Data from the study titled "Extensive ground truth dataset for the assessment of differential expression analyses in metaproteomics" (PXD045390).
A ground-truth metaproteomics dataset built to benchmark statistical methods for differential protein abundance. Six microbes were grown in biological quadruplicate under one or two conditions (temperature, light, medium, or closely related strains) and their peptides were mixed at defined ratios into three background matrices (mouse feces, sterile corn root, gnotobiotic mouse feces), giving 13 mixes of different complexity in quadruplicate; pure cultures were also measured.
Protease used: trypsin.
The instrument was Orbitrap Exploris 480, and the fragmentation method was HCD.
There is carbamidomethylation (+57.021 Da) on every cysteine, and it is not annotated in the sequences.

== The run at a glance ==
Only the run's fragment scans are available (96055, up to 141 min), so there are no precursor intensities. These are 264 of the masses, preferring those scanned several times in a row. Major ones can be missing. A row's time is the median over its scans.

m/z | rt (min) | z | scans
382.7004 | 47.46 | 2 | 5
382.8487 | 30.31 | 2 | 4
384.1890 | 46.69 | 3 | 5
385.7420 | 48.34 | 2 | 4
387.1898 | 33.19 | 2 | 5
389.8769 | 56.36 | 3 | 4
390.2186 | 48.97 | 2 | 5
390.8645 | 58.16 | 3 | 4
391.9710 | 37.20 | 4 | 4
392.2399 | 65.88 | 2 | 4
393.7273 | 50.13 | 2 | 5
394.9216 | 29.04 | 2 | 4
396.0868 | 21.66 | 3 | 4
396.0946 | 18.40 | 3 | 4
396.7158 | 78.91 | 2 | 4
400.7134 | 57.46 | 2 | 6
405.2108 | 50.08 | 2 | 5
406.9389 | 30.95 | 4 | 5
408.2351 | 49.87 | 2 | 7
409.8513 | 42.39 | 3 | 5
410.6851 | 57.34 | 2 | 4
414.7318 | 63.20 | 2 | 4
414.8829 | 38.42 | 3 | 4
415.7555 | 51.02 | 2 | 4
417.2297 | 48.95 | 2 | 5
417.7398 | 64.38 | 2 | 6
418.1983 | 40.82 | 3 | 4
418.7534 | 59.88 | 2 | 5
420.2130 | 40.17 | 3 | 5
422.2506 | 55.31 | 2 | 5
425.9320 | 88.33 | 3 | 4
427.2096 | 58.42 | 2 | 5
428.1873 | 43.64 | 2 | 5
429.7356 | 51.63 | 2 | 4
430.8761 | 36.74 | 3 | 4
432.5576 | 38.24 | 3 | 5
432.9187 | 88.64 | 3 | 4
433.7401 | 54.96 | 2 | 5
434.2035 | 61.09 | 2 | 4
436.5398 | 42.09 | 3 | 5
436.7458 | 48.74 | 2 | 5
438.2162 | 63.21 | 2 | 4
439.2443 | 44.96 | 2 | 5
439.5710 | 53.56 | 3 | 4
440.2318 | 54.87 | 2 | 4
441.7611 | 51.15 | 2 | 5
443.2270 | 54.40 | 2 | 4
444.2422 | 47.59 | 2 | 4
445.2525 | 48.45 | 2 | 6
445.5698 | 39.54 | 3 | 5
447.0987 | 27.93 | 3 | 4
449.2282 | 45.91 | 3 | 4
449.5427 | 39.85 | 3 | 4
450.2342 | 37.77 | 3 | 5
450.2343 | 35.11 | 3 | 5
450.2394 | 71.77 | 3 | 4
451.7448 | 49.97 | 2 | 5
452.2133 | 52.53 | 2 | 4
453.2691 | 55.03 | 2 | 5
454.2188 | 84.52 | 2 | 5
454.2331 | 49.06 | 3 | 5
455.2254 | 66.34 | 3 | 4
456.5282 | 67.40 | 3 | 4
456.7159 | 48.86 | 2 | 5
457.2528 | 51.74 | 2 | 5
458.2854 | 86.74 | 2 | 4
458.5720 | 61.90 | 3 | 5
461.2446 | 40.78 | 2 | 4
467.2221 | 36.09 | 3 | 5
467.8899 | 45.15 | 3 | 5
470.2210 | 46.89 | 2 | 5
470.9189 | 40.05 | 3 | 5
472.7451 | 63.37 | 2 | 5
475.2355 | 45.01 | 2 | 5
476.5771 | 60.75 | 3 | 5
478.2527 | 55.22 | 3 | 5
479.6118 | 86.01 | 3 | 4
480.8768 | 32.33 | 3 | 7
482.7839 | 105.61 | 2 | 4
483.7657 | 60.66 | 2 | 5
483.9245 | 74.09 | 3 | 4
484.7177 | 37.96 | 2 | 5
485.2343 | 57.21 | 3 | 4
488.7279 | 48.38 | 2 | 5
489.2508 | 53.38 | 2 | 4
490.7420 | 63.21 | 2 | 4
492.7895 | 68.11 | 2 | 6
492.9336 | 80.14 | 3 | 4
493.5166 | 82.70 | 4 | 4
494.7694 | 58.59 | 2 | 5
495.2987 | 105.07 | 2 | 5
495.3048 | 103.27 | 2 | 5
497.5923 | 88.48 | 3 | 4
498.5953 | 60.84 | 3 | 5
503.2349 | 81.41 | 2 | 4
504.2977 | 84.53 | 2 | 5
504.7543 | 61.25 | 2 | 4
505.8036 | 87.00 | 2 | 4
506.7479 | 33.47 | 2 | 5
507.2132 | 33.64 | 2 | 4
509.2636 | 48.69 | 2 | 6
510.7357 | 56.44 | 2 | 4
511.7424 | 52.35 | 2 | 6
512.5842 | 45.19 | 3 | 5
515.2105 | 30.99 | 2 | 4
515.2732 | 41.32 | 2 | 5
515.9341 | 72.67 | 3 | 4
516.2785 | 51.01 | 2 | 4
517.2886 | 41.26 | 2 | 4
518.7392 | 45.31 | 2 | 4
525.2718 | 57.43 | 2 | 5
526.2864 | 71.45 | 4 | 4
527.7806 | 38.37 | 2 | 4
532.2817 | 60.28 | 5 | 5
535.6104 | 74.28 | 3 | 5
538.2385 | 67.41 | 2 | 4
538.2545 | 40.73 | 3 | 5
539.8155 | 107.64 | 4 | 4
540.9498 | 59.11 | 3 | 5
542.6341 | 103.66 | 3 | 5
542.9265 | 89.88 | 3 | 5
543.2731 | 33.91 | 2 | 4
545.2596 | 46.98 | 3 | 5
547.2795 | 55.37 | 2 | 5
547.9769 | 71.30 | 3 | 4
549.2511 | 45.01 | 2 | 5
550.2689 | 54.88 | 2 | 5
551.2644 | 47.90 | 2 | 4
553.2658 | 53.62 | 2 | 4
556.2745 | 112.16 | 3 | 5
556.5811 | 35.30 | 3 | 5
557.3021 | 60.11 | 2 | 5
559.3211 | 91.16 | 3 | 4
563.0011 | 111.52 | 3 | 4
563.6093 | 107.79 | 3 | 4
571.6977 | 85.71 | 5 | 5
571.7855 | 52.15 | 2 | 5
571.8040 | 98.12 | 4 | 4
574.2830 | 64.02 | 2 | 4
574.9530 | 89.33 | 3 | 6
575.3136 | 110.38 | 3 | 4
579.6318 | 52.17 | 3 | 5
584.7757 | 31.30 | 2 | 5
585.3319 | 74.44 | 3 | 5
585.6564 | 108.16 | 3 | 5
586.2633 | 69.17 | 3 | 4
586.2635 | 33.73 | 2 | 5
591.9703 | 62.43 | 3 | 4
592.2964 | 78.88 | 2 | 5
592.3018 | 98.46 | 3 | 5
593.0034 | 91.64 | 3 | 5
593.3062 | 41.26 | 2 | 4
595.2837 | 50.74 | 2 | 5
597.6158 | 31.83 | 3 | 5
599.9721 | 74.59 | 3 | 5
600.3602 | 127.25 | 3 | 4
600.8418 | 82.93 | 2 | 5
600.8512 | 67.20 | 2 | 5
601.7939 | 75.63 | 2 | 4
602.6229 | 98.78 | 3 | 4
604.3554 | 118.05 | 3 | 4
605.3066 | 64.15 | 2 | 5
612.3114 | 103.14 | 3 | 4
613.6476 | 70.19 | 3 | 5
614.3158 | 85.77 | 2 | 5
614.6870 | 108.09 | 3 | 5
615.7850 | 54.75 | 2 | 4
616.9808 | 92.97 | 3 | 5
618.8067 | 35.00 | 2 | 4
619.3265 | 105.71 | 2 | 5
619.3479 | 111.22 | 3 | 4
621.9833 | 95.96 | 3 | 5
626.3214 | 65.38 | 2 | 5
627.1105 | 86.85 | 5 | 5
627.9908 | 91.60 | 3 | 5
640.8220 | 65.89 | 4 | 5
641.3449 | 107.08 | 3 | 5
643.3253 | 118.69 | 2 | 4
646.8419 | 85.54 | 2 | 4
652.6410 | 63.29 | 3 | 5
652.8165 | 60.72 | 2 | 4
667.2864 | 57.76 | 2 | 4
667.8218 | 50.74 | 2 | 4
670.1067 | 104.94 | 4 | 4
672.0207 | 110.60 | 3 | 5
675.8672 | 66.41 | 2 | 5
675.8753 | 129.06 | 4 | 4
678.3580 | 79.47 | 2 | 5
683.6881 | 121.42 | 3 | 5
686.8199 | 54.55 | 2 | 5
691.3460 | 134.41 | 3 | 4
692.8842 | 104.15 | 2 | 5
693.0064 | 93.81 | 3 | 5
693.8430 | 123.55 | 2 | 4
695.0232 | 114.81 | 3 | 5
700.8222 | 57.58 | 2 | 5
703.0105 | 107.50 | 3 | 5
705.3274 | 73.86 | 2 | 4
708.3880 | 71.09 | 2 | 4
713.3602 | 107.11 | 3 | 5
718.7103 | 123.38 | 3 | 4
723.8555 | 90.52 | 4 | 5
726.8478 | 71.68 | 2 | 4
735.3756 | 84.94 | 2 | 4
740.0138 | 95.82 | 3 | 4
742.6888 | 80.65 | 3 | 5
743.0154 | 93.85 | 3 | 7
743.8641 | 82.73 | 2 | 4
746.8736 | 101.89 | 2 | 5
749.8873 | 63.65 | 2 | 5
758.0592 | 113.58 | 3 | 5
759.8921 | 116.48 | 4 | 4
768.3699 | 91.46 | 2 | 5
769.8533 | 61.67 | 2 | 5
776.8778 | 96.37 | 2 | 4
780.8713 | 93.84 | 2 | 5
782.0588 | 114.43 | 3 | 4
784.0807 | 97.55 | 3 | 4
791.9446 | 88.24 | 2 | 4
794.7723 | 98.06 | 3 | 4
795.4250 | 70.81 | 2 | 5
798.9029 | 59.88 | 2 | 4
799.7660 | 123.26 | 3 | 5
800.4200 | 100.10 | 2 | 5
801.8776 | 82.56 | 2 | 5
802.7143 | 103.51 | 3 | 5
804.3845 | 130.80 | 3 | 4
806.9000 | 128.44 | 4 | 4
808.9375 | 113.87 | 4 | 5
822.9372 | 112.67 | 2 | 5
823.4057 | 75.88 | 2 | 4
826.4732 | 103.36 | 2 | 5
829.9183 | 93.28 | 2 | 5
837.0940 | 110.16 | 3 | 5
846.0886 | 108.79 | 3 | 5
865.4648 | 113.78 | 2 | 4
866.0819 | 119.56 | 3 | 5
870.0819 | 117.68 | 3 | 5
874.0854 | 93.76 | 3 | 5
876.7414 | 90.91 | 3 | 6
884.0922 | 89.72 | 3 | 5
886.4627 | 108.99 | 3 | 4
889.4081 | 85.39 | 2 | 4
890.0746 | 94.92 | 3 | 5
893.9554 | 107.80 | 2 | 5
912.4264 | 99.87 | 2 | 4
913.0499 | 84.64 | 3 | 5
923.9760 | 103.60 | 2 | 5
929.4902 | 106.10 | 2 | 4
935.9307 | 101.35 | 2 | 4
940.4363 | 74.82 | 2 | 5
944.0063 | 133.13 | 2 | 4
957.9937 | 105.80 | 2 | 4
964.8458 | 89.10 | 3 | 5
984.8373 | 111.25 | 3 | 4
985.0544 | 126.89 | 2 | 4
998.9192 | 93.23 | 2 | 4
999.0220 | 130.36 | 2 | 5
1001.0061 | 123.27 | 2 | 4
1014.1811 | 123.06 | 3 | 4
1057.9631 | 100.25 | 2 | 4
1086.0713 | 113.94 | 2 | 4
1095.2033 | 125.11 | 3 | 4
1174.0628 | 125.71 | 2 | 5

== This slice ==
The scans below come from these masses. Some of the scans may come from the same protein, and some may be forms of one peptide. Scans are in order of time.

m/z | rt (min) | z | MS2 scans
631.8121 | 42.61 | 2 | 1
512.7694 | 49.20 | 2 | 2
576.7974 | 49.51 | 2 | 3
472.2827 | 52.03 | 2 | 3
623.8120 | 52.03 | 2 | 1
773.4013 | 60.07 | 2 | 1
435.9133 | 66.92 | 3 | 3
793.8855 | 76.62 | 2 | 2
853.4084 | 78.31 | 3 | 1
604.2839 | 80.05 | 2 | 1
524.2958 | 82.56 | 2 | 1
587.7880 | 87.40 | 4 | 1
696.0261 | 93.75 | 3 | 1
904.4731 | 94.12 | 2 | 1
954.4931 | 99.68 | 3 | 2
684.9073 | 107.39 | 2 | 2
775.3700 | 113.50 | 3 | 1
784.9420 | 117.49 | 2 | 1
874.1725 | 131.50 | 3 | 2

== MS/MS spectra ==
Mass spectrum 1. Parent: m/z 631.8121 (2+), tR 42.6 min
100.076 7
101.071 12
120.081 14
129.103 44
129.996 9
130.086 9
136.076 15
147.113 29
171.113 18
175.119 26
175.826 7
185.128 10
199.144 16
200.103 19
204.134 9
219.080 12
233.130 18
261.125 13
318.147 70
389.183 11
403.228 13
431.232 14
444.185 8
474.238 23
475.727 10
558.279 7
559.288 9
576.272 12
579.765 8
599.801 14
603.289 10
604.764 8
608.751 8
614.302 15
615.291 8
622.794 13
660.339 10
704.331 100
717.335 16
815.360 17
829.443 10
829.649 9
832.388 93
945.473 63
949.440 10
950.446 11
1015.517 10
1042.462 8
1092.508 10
Candidates:
#1 VAM(ox)IQAGSGAADR, probability 0.99
From: Substrate-binding protein of ABC transporter (pRL110488, Q1M5P8, Rhizobium johnstonii)
Marked peaks: Q immonium (101.071), b2 (171.113), y1 (175.119), internal QA (200.103), internal AM(ox) (219.080), internal M(ox)I-CO (233.130), internal M(ox)I (261.125), b3 (318.147), internal M(ox)IQ (389.183), b4 (431.232), b5 (559.288), y6 (576.272), y8 (704.331), y9-NH3 (815.360), y9 (832.388), y10 (945.473), y11 (1092.508)

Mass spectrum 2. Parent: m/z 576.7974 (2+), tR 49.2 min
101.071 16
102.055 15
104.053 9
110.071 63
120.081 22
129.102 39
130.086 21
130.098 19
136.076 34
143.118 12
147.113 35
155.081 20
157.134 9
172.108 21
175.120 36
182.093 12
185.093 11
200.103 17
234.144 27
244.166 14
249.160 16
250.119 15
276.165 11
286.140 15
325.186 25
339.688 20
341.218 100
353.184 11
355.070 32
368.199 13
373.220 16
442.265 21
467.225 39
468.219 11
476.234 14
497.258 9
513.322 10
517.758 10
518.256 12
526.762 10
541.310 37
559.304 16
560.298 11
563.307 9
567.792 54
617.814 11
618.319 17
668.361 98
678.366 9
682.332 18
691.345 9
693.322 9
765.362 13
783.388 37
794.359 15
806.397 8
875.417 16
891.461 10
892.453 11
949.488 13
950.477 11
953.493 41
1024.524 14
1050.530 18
Candidates:
#1 QAGLDPETPPK, probability 0.99
From: Substrate-binding protein of ABC transporter (pRL110488, Q1M5P8, Rhizobium johnstonii)
Marked peaks: a1 (101.071), E immonium (102.055), y1-H2O (129.102), y1-NH3 (130.086), y1 (147.113), a2 (172.108), b2-H2O (182.093), b2 (200.103), y2 (244.166), internal GLD (286.140), y3 (341.218), b4-NH3 (353.184), y4 (442.265), b5-H2O (467.225), precursor-H2O^2+ (567.792), y6 (668.361), b7-H2O (693.322), y7 (783.388), y9 (953.493), y10 (1024.524)
Likely interfering peptide: RLAAEHGTDTLSEISK, charge 3, m/z 576.63; its peaks: y2 (234.144), b5 (541.310), y5 (563.307), b6 (678.366), y10 (1050.530)

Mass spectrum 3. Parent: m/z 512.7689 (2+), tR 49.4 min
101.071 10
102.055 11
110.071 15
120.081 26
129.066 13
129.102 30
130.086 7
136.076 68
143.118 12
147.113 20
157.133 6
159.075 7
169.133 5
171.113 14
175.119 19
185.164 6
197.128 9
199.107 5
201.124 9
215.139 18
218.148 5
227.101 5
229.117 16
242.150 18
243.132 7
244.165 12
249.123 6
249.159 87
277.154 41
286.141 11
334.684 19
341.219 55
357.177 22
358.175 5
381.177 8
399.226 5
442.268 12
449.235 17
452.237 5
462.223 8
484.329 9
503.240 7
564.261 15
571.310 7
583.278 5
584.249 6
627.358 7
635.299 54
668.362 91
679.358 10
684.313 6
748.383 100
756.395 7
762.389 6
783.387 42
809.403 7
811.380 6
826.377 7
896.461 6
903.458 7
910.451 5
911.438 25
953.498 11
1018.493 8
Relative to scan 2, the neutral mass is about 128.06 Da lighter. Recurring here: scan 2's y1, y2, y3, y4, y6, y7 and y9. Shifted by that mass: that scan's y10 to 896.461 (y8 here).
Candidates:
#1 AGLDPETPPK, probability 0.99
From: Substrate-binding protein of ABC transporter (pRL110488, Q1M5P8, Rhizobium johnstonii)
Marked peaks: a2 (101.071), E immonium (102.055), b2 (129.066), y1-H2O (129.102), y1-NH3 (130.086), y1 (147.113), b3 (242.150), y2 (244.165), y5-H2O^2+ (277.154), internal GLD (286.141), y6^2+ (334.684), y3 (341.219), b4 (357.177), y4 (442.268), y5 (571.310), b6 (583.278), y6 (668.362), b7 (684.313), y7 (783.387), y8 (896.461), y9 (953.498)

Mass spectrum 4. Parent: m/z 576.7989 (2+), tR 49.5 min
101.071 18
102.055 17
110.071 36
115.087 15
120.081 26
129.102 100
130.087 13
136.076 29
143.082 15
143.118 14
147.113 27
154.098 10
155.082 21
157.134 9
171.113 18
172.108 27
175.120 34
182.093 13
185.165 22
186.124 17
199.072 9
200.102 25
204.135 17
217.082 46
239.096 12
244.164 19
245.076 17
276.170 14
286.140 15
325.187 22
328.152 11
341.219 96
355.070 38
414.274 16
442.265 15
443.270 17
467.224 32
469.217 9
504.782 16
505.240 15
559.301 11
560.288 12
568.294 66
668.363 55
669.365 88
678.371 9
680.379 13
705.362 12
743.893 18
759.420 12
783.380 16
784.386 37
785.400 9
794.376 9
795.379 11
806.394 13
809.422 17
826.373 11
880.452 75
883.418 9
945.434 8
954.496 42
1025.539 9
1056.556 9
Same precursor as scan 2 and at about the same time. Recurring here: that scan's b2, y1, y2, y3, y4, y6 and y7.
Candidates:
#1 QAGLDPETPPK, probability 0.99
From: Substrate-binding protein of ABC transporter (pRL110488, Q1M5P8, Rhizobium johnstonii)
Marked peaks: a1 (101.071), E immonium (102.055), y1-H2O (129.102), y1-NH3 (130.087), y1 (147.113), a2 (172.108), b2-H2O (182.093), b2 (200.102), y2 (244.164), internal GLD (286.140), internal PET (328.152), y3 (341.219), y4 (442.265), b5-H2O (467.224), precursor-NH3^2+ (568.294), y6 (668.363), y7 (783.380), b8-H2O (794.376)

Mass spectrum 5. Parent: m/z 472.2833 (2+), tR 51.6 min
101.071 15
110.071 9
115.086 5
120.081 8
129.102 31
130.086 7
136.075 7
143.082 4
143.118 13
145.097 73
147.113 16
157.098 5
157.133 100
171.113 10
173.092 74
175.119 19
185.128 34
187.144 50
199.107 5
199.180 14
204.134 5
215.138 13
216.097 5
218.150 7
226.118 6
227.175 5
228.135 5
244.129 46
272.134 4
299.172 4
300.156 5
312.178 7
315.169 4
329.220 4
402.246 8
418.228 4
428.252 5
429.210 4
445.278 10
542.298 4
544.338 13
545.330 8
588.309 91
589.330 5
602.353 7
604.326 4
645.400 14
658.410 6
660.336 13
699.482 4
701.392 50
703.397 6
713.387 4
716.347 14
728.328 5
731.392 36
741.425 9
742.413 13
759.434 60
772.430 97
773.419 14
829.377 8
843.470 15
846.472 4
Candidates:
#1 ALNTVNIAK, probability 0.99
From: Transmembrane component of ABC transporter (qatW1, Q1MDF5, Rhizobium johnstonii)
Marked peaks: y1-H2O (129.102), y1-NH3 (130.086), y1 (147.113), a2 (157.133), b2 (185.128), y2 (218.150), b3 (299.172), internal NTV (315.169), y4-NH3 (428.252), internal NTVN (429.210), y4 (445.278), y5 (544.338), y6 (645.400), y7-H2O (741.425), y7-NH3 (742.413), y7 (759.434)

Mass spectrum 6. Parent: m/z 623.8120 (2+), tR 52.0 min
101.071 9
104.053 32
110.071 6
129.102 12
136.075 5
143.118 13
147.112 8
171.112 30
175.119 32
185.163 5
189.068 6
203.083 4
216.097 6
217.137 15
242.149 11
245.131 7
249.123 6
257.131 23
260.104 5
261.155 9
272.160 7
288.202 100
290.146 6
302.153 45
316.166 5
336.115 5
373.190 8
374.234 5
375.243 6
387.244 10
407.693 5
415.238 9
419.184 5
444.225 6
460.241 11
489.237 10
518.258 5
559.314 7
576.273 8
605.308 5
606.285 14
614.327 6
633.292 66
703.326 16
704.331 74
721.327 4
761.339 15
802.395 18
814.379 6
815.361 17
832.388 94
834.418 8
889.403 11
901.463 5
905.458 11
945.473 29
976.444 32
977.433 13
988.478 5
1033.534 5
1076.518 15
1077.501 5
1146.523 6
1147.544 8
Compared with scan 1, the neutral mass is about 16.00 Da lighter. Shared peaks include that scan's b2, y1, y6, y8, y9 and y10. Shifted by that mass: that scan's b3 to 302.153, b4 to 415.238, y11 to 1076.518.
Candidates:
#1 VAMIQAGSGAADR, probability 0.99
From: Substrate-binding protein of ABC transporter (pRL110488, Q1M5P8, Rhizobium johnstonii)
Marked peaks: Q immonium (101.071), M immonium (104.053), a2 (143.118), b2 (171.112), y1 (175.119), internal AM (203.083), internal AGS (216.097), internal MI-CO (217.137), internal IQ (242.149), internal MI (245.131), y2 (290.146), b3 (302.153), internal AMI (316.166), internal MIQ (373.190), a4 (387.244), y9-H2O^2+ (407.693), b4 (415.238), internal AMIQ (444.225), y5 (489.237), y6 (576.273), b6 (614.327), y7 (633.292), y8 (704.331), y9-H2O (814.379), y9-NH3 (815.361), y9 (832.388), y10 (945.473), y11 (1076.518), y12 (1147.544)

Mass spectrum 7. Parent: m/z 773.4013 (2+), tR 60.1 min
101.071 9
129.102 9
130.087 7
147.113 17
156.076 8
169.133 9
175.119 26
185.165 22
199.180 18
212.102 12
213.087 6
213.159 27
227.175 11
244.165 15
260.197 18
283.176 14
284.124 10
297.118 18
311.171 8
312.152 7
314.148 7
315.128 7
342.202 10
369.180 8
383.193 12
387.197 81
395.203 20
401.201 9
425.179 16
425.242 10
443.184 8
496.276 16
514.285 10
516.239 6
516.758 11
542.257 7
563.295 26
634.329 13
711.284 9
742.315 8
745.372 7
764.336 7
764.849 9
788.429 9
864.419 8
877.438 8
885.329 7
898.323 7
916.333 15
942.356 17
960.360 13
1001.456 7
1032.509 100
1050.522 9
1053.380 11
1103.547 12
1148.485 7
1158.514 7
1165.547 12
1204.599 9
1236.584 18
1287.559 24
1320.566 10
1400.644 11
Candidates:
#1 IVETAPATEAPAPAAH, probability 0.99
From: Transmembrane protein (RL0740, Q1MLB9, Rhizobium johnstonii)
Marked peaks: y1 (156.076), a2 (185.165), b2 (213.159), internal APAA (311.171), b3 (342.202), y4 (395.203), internal VETA (401.201), b4-H2O (425.242), b5-H2O (496.276), b5 (514.285), y11^2+ (516.758), y6 (563.295), y7 (634.329), y9 (864.419), y11 (1032.509), y12 (1103.547), y13 (1204.599)

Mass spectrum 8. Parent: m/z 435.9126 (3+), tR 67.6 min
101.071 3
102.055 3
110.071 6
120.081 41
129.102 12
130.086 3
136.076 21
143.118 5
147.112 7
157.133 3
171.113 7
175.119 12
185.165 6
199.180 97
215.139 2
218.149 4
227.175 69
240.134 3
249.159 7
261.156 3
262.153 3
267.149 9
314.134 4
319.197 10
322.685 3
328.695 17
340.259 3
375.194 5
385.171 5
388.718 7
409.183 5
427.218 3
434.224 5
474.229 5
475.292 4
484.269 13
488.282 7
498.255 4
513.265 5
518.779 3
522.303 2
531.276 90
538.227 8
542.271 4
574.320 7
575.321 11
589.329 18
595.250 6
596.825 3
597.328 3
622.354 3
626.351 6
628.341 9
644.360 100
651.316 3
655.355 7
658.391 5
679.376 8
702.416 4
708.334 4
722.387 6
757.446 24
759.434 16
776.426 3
Candidates:
#1 EKTGIPGFGLSAK as its M+1 isotope, probability 0.85
From: Substrate-binding protein of ABC transporter (pRL110488, Q1M5P8, Rhizobium johnstonii)
Marked peaks: a1 (102.055), F immonium (120.081), y1-H2O (129.102), y1-NH3 (130.086), y1 (147.112), y2 (218.149), b2-H2O (240.134), y8^2+ (388.718), y6 (622.354), b6 (626.351), y7 (679.376), y8 (776.426)

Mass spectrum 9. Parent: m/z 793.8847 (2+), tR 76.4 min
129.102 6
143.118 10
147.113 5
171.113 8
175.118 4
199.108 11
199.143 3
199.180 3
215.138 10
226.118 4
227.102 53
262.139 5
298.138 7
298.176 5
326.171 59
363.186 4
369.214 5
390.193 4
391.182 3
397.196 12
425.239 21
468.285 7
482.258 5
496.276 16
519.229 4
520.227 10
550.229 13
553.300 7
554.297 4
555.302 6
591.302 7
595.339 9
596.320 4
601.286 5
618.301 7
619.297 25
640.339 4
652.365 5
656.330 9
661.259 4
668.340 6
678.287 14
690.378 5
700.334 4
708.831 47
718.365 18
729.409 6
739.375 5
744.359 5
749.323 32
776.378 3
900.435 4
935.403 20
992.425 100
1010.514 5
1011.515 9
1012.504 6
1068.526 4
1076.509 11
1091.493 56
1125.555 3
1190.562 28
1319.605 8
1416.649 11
Candidates:
#1 VAPEVVGWAQCQDK, probability 0.99
From: Substrate-binding protein of ABC transporter (pRL110488, Q1M5P8, Rhizobium johnstonii)
Marked peaks: y1-H2O (129.102), a2 (143.118), y1 (147.113), b2 (171.113), internal PE-CO (199.108), internal VV (199.143), internal PE (227.102), y2 (262.139), internal APE (298.138), internal PEV (326.171), internal PEVV (425.239), a5 (468.285), internal PEVVG (482.258), b5 (496.276), y4 (550.229), b6 (595.339), b7 (652.365), y5-NH3 (661.259), internal PEVVGW (668.340), y5 (678.287), y12^2+ (708.831), y6 (749.323), y7 (935.403), y8 (992.425), y9 (1091.493), y10 (1190.562), y11 (1319.605), y12 (1416.649)

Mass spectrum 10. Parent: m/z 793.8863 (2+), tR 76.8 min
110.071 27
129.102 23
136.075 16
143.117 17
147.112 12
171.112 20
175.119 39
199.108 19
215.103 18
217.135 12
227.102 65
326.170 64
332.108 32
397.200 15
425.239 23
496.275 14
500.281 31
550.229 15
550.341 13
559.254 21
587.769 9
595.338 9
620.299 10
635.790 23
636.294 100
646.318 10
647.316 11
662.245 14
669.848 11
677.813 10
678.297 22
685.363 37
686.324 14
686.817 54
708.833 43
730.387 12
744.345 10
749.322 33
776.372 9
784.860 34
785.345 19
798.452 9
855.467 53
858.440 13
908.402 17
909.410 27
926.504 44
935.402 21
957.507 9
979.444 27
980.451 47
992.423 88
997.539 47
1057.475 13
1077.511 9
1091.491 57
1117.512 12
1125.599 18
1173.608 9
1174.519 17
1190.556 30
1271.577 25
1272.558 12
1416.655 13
The same precursor as scan 9 and at about the same time. Shared peaks include scan 9's y4, y6, y7, y8, y9, y10, y12 and y12^2+.
Candidates:
#1 VAPEVVGWAQCQDK, probability 0.99
From: Substrate-binding protein of ABC transporter (pRL110488, Q1M5P8, Rhizobium johnstonii)
Marked peaks: y1-H2O (129.102), a2 (143.117), y1 (147.112), b2 (171.112), internal PEV (326.170), internal PEVV (425.239), b5 (496.275), y4 (550.229), b6 (595.338), y12^2+ (708.833), y13^2+ (744.345), y6 (749.322), y7 (935.402), y8 (992.423), y9 (1091.491), y10 (1190.556), y12 (1416.655)
Likely interfering peptide: DTDMQAAGLGQPIDR, charge 2, m/z 794.38; its peaks: y1 (175.119), b3 (332.108), y4 (500.281), b6 (662.245), y6 (685.363), y8 (855.467), y9 (926.504), y10 (997.539), y11 (1125.599)

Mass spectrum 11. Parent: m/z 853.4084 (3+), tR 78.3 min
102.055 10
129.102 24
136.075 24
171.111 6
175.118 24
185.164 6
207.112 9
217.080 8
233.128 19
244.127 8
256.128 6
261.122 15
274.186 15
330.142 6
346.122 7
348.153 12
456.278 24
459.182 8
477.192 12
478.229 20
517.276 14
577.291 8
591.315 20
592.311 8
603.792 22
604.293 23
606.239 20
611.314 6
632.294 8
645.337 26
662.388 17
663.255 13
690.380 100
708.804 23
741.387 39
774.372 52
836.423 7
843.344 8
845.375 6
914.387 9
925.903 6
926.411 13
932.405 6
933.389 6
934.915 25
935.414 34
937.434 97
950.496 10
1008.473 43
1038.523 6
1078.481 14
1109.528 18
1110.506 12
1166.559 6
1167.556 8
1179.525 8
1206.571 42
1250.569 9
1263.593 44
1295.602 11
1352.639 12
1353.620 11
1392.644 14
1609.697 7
Candidates:
#1 AYKDIVPYSEEGPTAYEQNEVR, probability 0.99
From: Substrate-binding protein of ABC transporter (pRL110488, Q1M5P8, Rhizobium johnstonii)
Marked peaks: E immonium (102.055), Y immonium (136.075), y1 (175.118), a2 (207.112), internal SE (217.080), internal PY-CO (233.128), internal KD (244.127), internal GPT (256.128), internal PY (261.122), y2 (274.186), internal PYS-H2O (330.142), internal SEE (346.122), internal PYS (348.153), internal KDIV (456.278), b4 (478.229), y4 (517.276), b5 (591.315), y10^2+ (603.792), y10^2+ isotope (604.293), internal PYSEE (606.239), y11^2+ (632.294), y5 (645.337), a6 (662.388), b6 (690.380), y6 (774.372), y16-H2O^2+ (925.903), y16-NH3^2+ (926.411), y16^2+ (934.915), y16^2+ isotope (935.414), y7 (937.434), b8 (950.496), y8 (1008.473), b19^2+ (1078.481), y9 (1109.528), b10 (1166.559), b10 isotope (1167.556), y10 (1206.571), y11 (1263.593), b11 (1295.602), b12 (1352.639), y12 (1392.644)

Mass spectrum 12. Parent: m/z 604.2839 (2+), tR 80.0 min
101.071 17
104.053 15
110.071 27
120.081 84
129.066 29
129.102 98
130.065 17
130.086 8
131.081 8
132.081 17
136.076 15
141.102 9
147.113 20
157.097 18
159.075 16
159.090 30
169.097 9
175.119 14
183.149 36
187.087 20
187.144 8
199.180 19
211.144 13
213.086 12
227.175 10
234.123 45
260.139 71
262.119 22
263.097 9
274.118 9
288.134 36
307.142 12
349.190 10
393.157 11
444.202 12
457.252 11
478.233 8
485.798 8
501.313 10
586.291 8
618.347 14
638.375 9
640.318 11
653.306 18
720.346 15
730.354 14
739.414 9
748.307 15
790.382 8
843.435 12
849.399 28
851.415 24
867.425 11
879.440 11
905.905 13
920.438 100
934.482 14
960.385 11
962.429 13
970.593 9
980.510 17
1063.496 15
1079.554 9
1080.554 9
Candidates:
#1 TWAEEIEMAK, probability 0.99
From: Substrate-binding protein of ABC transporter (pRL110488, Q1M5P8, Rhizobium johnstonii)
Marked peaks: M immonium (104.053), y1-H2O (129.102), y1-NH3 (130.086), y1 (147.113), W immonium (159.090), a2 (260.139), b2 (288.134), y3 (349.190), y4 (478.233), y7 (849.399), y8 (920.438)
Likely interfering peptide: NFMPLPDFGGHHPDPNPVHCK, charge 4, m/z 604.03; its peaks: b2 (262.119), y2 (307.142), b3 (393.157), y3 (444.202), y7 (851.415), y9 (1063.496)

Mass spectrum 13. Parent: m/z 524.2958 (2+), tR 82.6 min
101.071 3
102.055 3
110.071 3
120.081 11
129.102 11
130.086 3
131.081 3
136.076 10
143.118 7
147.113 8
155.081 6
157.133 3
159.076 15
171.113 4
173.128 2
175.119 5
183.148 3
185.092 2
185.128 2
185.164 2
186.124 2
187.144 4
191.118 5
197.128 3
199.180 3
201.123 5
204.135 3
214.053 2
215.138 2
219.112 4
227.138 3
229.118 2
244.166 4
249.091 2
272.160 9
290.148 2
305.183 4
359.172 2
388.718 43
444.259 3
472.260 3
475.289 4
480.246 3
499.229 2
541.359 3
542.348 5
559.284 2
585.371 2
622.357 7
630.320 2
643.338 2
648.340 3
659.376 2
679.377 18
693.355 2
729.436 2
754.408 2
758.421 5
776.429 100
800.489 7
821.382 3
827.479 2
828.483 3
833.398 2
Candidates:
#1 TGIPGFGLSAK, probability 0.99
From: Substrate-binding protein of ABC transporter (pRL110488, Q1M5P8, Rhizobium johnstonii)
Marked peaks: F immonium (120.081), y1-H2O (129.102), y1-NH3 (130.086), a2 (131.081), internal GI-CO (143.118), y1 (147.113), internal PG (155.081), b2 (159.076), internal GI (171.113), y2-NH3 (201.123), a3 (244.166), b3 (272.160), y3 (305.183), internal PGFG (359.172), y8^2+ (388.718), y5 (475.289), internal PGFGLS (559.284), y6 (622.357), b7 (630.320), y7 (679.377), y8-H2O (758.421), y8 (776.429)

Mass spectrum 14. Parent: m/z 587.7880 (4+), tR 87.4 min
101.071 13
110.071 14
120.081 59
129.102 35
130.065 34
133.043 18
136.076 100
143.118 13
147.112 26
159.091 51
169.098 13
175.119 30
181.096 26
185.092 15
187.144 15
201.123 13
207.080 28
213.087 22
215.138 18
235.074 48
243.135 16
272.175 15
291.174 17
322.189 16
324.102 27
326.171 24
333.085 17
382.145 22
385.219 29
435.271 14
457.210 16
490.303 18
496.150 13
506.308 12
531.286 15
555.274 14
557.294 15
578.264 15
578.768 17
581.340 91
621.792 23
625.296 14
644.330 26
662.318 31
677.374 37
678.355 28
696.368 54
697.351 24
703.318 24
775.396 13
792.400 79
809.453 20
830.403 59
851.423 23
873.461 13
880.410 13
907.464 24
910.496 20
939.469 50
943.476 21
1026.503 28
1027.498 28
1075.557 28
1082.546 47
Candidates:
#1 ADKEISWIYCGDTIDPVHTK, probability 0.99
From: Substrate-binding protein of ABC transporter (pRL110488, Q1M5P8, Rhizobium johnstonii)
Marked peaks: H immonium (110.071), y1-H2O (129.102), C(cam) immonium (133.043), Y immonium (136.076), y1 (147.112), W immonium (159.091), internal DP-CO (185.092), internal TI-CO (187.144), internal IS (201.123), internal DP (213.087), internal TI (215.138), internal EI (243.135), y5^2+ (291.174), internal YC (324.102), internal IDP (326.171), internal CGD (333.085), y3 (385.219), internal YCGD (496.150), b5 (557.294), y5 (581.340), y11^2+ (621.792), b6 (644.330), y6-H2O (678.355), y6 (696.368), y12^2+ (703.318), y7 (809.453), b7 (830.403), y8 (910.496), b8 (943.476), y10 (1082.546)

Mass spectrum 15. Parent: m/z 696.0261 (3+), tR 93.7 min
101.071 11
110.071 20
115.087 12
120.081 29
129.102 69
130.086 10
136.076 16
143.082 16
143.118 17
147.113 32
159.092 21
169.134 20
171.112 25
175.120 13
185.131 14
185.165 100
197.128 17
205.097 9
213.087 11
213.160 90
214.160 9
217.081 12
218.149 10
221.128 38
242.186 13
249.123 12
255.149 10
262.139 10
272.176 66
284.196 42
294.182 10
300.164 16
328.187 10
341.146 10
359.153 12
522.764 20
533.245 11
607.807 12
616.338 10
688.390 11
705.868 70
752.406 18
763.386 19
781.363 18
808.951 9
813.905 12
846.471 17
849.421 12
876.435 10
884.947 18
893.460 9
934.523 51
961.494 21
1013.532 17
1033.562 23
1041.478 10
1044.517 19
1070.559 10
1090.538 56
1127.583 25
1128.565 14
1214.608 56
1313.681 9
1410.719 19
Candidates: unknown

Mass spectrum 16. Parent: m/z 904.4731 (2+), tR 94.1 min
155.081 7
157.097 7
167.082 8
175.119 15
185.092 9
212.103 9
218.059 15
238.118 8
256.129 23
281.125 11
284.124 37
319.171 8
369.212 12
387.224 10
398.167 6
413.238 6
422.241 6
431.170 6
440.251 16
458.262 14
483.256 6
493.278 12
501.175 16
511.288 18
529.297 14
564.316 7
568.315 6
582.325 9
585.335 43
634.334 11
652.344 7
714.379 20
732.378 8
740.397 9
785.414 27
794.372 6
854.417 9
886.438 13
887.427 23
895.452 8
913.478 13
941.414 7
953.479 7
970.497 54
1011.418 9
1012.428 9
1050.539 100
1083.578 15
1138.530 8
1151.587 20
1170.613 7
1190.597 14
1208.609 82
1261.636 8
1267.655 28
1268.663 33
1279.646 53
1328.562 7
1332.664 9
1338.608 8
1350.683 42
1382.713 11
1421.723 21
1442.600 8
Candidates:
#1 ATTLAAAGTPVAMAYVGSR, probability 0.99
From: Substrate-binding protein of ABC transporter (pRL110488, Q1M5P8, Rhizobium johnstonii)
Marked peaks: b2-H2O (155.081), internal VG (157.097), y1 (175.119), b3-H2O (256.129), y3 (319.171), b4-H2O (369.212), b4 (387.224), b5-H2O (440.251), b5 (458.262), b6-H2O (511.288), b6 (529.297), b7-H2O (582.325), y6-H2O (634.334), y6 (652.344), b9-H2O (740.397), y8 (854.417), y9 (953.479), y10 (1050.539), y11 (1151.587), y12-H2O (1190.597), y12 (1208.609), y13-H2O (1261.636), y13 (1279.646), y14-H2O (1332.664), y14 (1350.683), y15 (1421.723)
Likely interfering peptide: GCPGEPNDAICGVNPSLGQAEPLAER, charge 3, m/z 903.42; its peaks: b2 (218.059), b5 (501.175), y5 (585.335), y6 (714.379), y7 (785.414), y8 (913.478), y9 (970.497), b10 (1011.418), y10 (1083.578), y11 (1170.613), y12 (1267.655)

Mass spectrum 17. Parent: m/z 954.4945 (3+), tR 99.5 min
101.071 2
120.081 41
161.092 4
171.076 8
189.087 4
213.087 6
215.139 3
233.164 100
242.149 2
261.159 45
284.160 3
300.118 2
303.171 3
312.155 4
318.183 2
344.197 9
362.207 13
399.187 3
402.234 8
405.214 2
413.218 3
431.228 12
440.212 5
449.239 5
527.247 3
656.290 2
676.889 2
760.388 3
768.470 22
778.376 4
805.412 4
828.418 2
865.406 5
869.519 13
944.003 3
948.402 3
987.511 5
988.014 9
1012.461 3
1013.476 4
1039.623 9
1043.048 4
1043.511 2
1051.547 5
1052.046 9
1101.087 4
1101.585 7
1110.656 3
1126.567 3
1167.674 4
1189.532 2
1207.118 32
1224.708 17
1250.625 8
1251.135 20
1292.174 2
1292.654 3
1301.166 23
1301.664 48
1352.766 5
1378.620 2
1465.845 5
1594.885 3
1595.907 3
Candidates:
#1 FITSPDVQSEYELQGGAGLTPLRPSAK, probability 0.99
From: Substrate-binding protein of ABC transporter (pRL110488, Q1M5P8, Rhizobium johnstonii)
Marked peaks: Q immonium (101.071), F immonium (120.081), internal TS-CO (161.092), internal TS-H2O (171.076), internal TS (189.087), internal PD (213.087), internal IT (215.139), a2 (233.164), internal LQ (242.149), b2 (261.159), internal SPD (300.118), internal PDV (312.155), b3-H2O (344.197), b3 (362.207), internal SPDV (399.187), y4 (402.234), b4-H2O (431.228), internal PDVQ (440.212), b4 (449.239), internal PDVQS (527.247), internal PDVQSE (656.290), y14^2+ (676.889), b7 (760.388), y7 (768.470), y8 (869.519), y18^2+ (944.003), y19^2+ (987.511), y19^2+ isotope (988.014), y10 (1039.623), y20^2+ (1051.547), y20^2+ isotope (1052.046), y21^2+ (1101.087), y21^2+ isotope (1101.585), y11 (1110.656), y12 (1167.674), y23^2+ (1207.118), y13 (1224.708), y24^2+ (1250.625), y24^2+ isotope (1251.135), y25-NH3^2+ (1292.654), y25^2+ (1301.166), y25^2+ isotope (1301.664), y14 (1352.766), b12-H2O (1378.620), y15 (1465.845), y16 (1594.885)

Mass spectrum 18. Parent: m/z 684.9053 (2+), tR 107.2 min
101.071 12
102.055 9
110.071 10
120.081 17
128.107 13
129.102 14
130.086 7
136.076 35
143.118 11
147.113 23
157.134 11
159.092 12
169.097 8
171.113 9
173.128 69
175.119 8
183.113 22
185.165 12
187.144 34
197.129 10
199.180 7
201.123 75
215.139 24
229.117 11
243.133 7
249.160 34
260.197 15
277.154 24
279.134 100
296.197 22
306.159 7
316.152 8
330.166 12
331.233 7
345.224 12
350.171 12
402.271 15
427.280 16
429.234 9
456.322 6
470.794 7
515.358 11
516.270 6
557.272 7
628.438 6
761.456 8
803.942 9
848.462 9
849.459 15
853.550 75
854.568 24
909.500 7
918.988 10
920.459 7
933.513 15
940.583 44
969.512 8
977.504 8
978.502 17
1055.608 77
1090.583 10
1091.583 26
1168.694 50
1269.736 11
Candidates:
#1 VTLDSPQILAALK, probability 0.99
From: Substrate-binding protein of ABC transporter (pRL110488, Q1M5P8, Rhizobium johnstonii)
Marked peaks: Q immonium (101.071), y1-H2O (129.102), y1-NH3 (130.086), y1 (147.113), a2 (173.128), b2-H2O (183.113), internal TL-CO (187.144), internal TL-H2O (197.129), b2 (201.123), internal TL (215.139), internal LD (229.117), y2 (260.197), b3-H2O (296.197), internal LDS (316.152), internal TLD (330.166), y3 (331.233), y4 (402.271), y8^2+ (427.280), b4 (429.234), y9^2+ (470.794), y5 (515.358), b5 (516.270), y6 (628.438), y8 (853.550), y9 (940.583), y10 (1055.608), y11 (1168.694), y12 (1269.736)

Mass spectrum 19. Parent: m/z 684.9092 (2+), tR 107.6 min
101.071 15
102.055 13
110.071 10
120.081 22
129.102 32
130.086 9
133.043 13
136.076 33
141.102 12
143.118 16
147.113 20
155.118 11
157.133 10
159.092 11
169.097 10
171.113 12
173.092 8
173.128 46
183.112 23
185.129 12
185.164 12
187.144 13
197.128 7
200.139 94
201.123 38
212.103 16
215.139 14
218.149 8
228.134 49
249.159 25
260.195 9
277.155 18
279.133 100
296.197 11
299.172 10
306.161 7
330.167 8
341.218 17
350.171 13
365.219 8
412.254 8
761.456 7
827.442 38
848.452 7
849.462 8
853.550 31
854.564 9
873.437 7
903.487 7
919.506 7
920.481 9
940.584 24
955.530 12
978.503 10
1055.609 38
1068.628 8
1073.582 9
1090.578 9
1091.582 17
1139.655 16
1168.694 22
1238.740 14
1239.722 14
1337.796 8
Same precursor as scan 18 and at about the same time. Recurring here: that scan's b2, y1, y2, y8, y9, y10 and y11.
Candidates:
#1 VTLDSPQILAALK, probability 0.99
From: Substrate-binding protein of ABC transporter (pRL110488, Q1M5P8, Rhizobium johnstonii)
Marked peaks: Q immonium (101.071), y1-H2O (129.102), y1-NH3 (130.086), y1 (147.113), a2 (173.128), b2-H2O (183.112), b2 (201.123), y2 (260.195), b3-H2O (296.197), internal TLD (330.167), y8 (853.550), y9 (940.584), y10 (1055.609), y11 (1168.694)
Likely interfering peptide: NIIANPNCSTAQLVVALKPLHDFAK, charge 4, m/z 684.37; its peaks: y2 (218.149), b2 (228.134), b3 (341.218), y3 (365.219), b4 (412.254), y7 (827.442), y8 (955.530), y10 (1139.655), y12 (1337.796)

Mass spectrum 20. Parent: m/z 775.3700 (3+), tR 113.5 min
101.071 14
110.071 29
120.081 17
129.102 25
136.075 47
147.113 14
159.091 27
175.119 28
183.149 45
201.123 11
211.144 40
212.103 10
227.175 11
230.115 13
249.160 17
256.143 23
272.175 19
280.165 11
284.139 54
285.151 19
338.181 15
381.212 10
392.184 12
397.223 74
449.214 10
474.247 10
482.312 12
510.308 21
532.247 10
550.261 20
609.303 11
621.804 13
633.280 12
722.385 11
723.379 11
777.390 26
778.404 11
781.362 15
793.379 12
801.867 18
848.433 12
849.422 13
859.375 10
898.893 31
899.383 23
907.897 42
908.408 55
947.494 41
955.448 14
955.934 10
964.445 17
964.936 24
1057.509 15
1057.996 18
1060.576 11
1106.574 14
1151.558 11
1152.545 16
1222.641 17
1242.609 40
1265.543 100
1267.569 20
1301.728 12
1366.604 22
Candidates:
#1 LPWLPDVHTPEEEEQYWR, probability 0.99
From: Acetyltransferase (RL4150, Q1MBP4, Rhizobium johnstonii)
Marked peaks: Q immonium (101.071), H immonium (110.071), Y immonium (136.075), W immonium (159.091), y1 (175.119), a2 (183.149), b2 (211.144), internal PW-CO (256.143), internal PW (284.139), internal VHT (338.181), b3 (397.223), internal PDVH (449.214), a4 (482.312), b4 (510.308), internal PDVHT (550.261), internal PWLPD (609.303), y9^2+ (633.280), b6 (722.385), y5 (781.362), y12^2+ (801.867), y13^2+ (859.375), y14-H2O^2+ (898.893), y14-NH3^2+ (899.383), y14^2+ (907.897), y15-H2O^2+ (955.448), y15-NH3^2+ (955.934), y15^2+ (964.445), y9 (1265.543), y10 (1366.604)

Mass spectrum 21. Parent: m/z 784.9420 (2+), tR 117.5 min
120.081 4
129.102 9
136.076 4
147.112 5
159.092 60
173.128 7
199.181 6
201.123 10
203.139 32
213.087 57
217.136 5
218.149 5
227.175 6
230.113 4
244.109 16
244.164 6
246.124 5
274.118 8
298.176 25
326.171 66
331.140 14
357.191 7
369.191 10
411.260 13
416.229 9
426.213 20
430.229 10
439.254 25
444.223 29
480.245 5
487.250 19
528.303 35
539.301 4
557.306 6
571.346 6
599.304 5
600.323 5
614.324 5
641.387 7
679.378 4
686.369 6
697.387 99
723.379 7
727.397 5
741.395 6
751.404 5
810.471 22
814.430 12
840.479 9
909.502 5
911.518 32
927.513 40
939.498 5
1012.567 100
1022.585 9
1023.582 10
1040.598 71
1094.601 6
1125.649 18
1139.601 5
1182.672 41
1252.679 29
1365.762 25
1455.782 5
Candidates:
#1 ISWGITTLPLGPDAK, probability 0.99
From: Substrate-binding protein of ABC transporter (pRL110488, Q1M5P8, Rhizobium johnstonii)
Marked peaks: y1-H2O (129.102), y1 (147.112), W immonium (159.092), a2 (173.128), b2 (201.123), internal PD (213.087), y2 (218.149), internal WG (244.109), internal SW-CO (246.124), internal SW (274.118), internal SWG (331.140), internal WGI (357.191), b3-H2O (369.191), a4 (416.229), b4-H2O (426.213), y4 (430.229), b4 (444.223), internal PLGPD (480.245), y5 (487.250), b5-H2O (539.301), b5 (557.306), y7-H2O (679.378), y7 (697.387), b7-H2O (741.395), y8 (810.471), y9 (911.518), y10 (1012.567), y11 (1125.649), y12 (1182.672), y14 (1455.782)

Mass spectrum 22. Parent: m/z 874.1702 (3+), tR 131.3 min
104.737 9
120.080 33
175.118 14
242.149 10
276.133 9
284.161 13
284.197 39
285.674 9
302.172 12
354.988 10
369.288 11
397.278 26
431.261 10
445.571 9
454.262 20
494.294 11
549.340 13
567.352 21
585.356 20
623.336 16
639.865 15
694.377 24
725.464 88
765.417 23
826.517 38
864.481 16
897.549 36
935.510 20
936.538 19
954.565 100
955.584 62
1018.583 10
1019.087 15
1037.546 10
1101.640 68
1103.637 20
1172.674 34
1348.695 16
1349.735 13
Candidates:
#1 LGIISTPPSLVEAAVAFGATPIQVLR, probability 0.45
#2 LGIISTPPSLVEAAVAFGATPLQVLR, probability 0.45
Leucine and isoleucine cannot be told apart here.
From: Transmembrane component of ABC transporter (qatW1, Q1MDF5, Rhizobium johnstonii)
Marked peaks, taking the likeliest candidate: F immonium (120.080), y1 (175.118), internal IQ (242.149), internal AFG (276.133), internal IST-H2O (284.161), b3 (284.197), internal IST (302.172), a4 (369.288), b4 (397.278), internal PPSLV (494.294), b6-H2O (567.352), b6 (585.356), internal PPSLVE (623.336), y6 (725.464), y7 (826.517), y8 (897.549), y9 (954.565), y20^2+ (1018.583), y20^2+ isotope (1019.087), y10 (1101.640), y11 (1172.674)

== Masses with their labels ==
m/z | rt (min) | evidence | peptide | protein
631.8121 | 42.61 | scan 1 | VAM(ox)IQAGSGAADR | Substrate-binding protein of ABC transporter (Q1M5P8)
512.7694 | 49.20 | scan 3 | AGLDPETPPK | Substrate-binding protein of ABC transporter (Q1M5P8)
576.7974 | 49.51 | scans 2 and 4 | QAGLDPETPPK | Substrate-binding protein of ABC transporter (Q1M5P8)
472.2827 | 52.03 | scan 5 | ALNTVNIAK | qatW1
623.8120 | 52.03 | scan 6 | VAMIQAGSGAADR | Substrate-binding protein of ABC transporter (Q1M5P8)
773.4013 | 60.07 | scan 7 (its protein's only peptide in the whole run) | IVETAPATEAPAPAAH | Transmembrane protein (Q1MLB9) (rests on one peptide)
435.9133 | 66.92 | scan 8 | EKTGIPGFGLSAK as its M+1 isotope | Substrate-binding protein of ABC transporter (Q1M5P8)
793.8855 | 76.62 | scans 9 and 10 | VAPEVVGWAQCQDK | Substrate-binding protein of ABC transporter (Q1M5P8)
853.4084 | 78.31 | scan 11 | AYKDIVPYSEEGPTAYEQNEVR | Substrate-binding protein of ABC transporter (Q1M5P8)
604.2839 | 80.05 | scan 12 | TWAEEIEMAK | Substrate-binding protein of ABC transporter (Q1M5P8)
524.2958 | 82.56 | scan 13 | TGIPGFGLSAK | Substrate-binding protein of ABC transporter (Q1M5P8)
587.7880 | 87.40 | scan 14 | ADKEISWIYCGDTIDPVHTK | Substrate-binding protein of ABC transporter (Q1M5P8)
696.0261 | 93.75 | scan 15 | no label | -
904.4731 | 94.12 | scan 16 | ATTLAAAGTPVAMAYVGSR | Substrate-binding protein of ABC transporter (Q1M5P8)
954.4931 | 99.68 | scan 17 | FITSPDVQSEYELQGGAGLTPLRPSAK | Substrate-binding protein of ABC transporter (Q1M5P8)
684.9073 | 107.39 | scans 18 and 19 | VTLDSPQILAALK | Substrate-binding protein of ABC transporter (Q1M5P8)
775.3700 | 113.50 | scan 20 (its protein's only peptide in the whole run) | LPWLPDVHTPEEEEQYWR | Acetyltransferase (Q1MBP4) (rests on one peptide)
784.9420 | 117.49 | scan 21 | ISWGITTLPLGPDAK | Substrate-binding protein of ABC transporter (Q1M5P8)
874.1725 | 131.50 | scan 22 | LGIISTPPSLVEAAVAFGATPIQVLR (I or L uncertain) | qatW1

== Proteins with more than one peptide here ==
- Scans 1, 2, 3, 4, 6, 8, 9, 10, 11, 12, 13, 14, 16, 17, 18, 19 and 21: 13 peptides of Substrate-binding protein of ABC transporter (pRL110488, Q1M5P8, Rhizobium johnstonii). These scans cover residues 19-38, 52-84, 143-163, 167-179, 206-240, 248-260, 266-280 and 309-335 of its 401 residues.
- Scans 5 and 22: 2 peptides of Transmembrane component of ABC transporter (qatW1, Q1MDF5, Rhizobium johnstonii). These scans cover residues 200-225 and 269-277 of its 305 residues.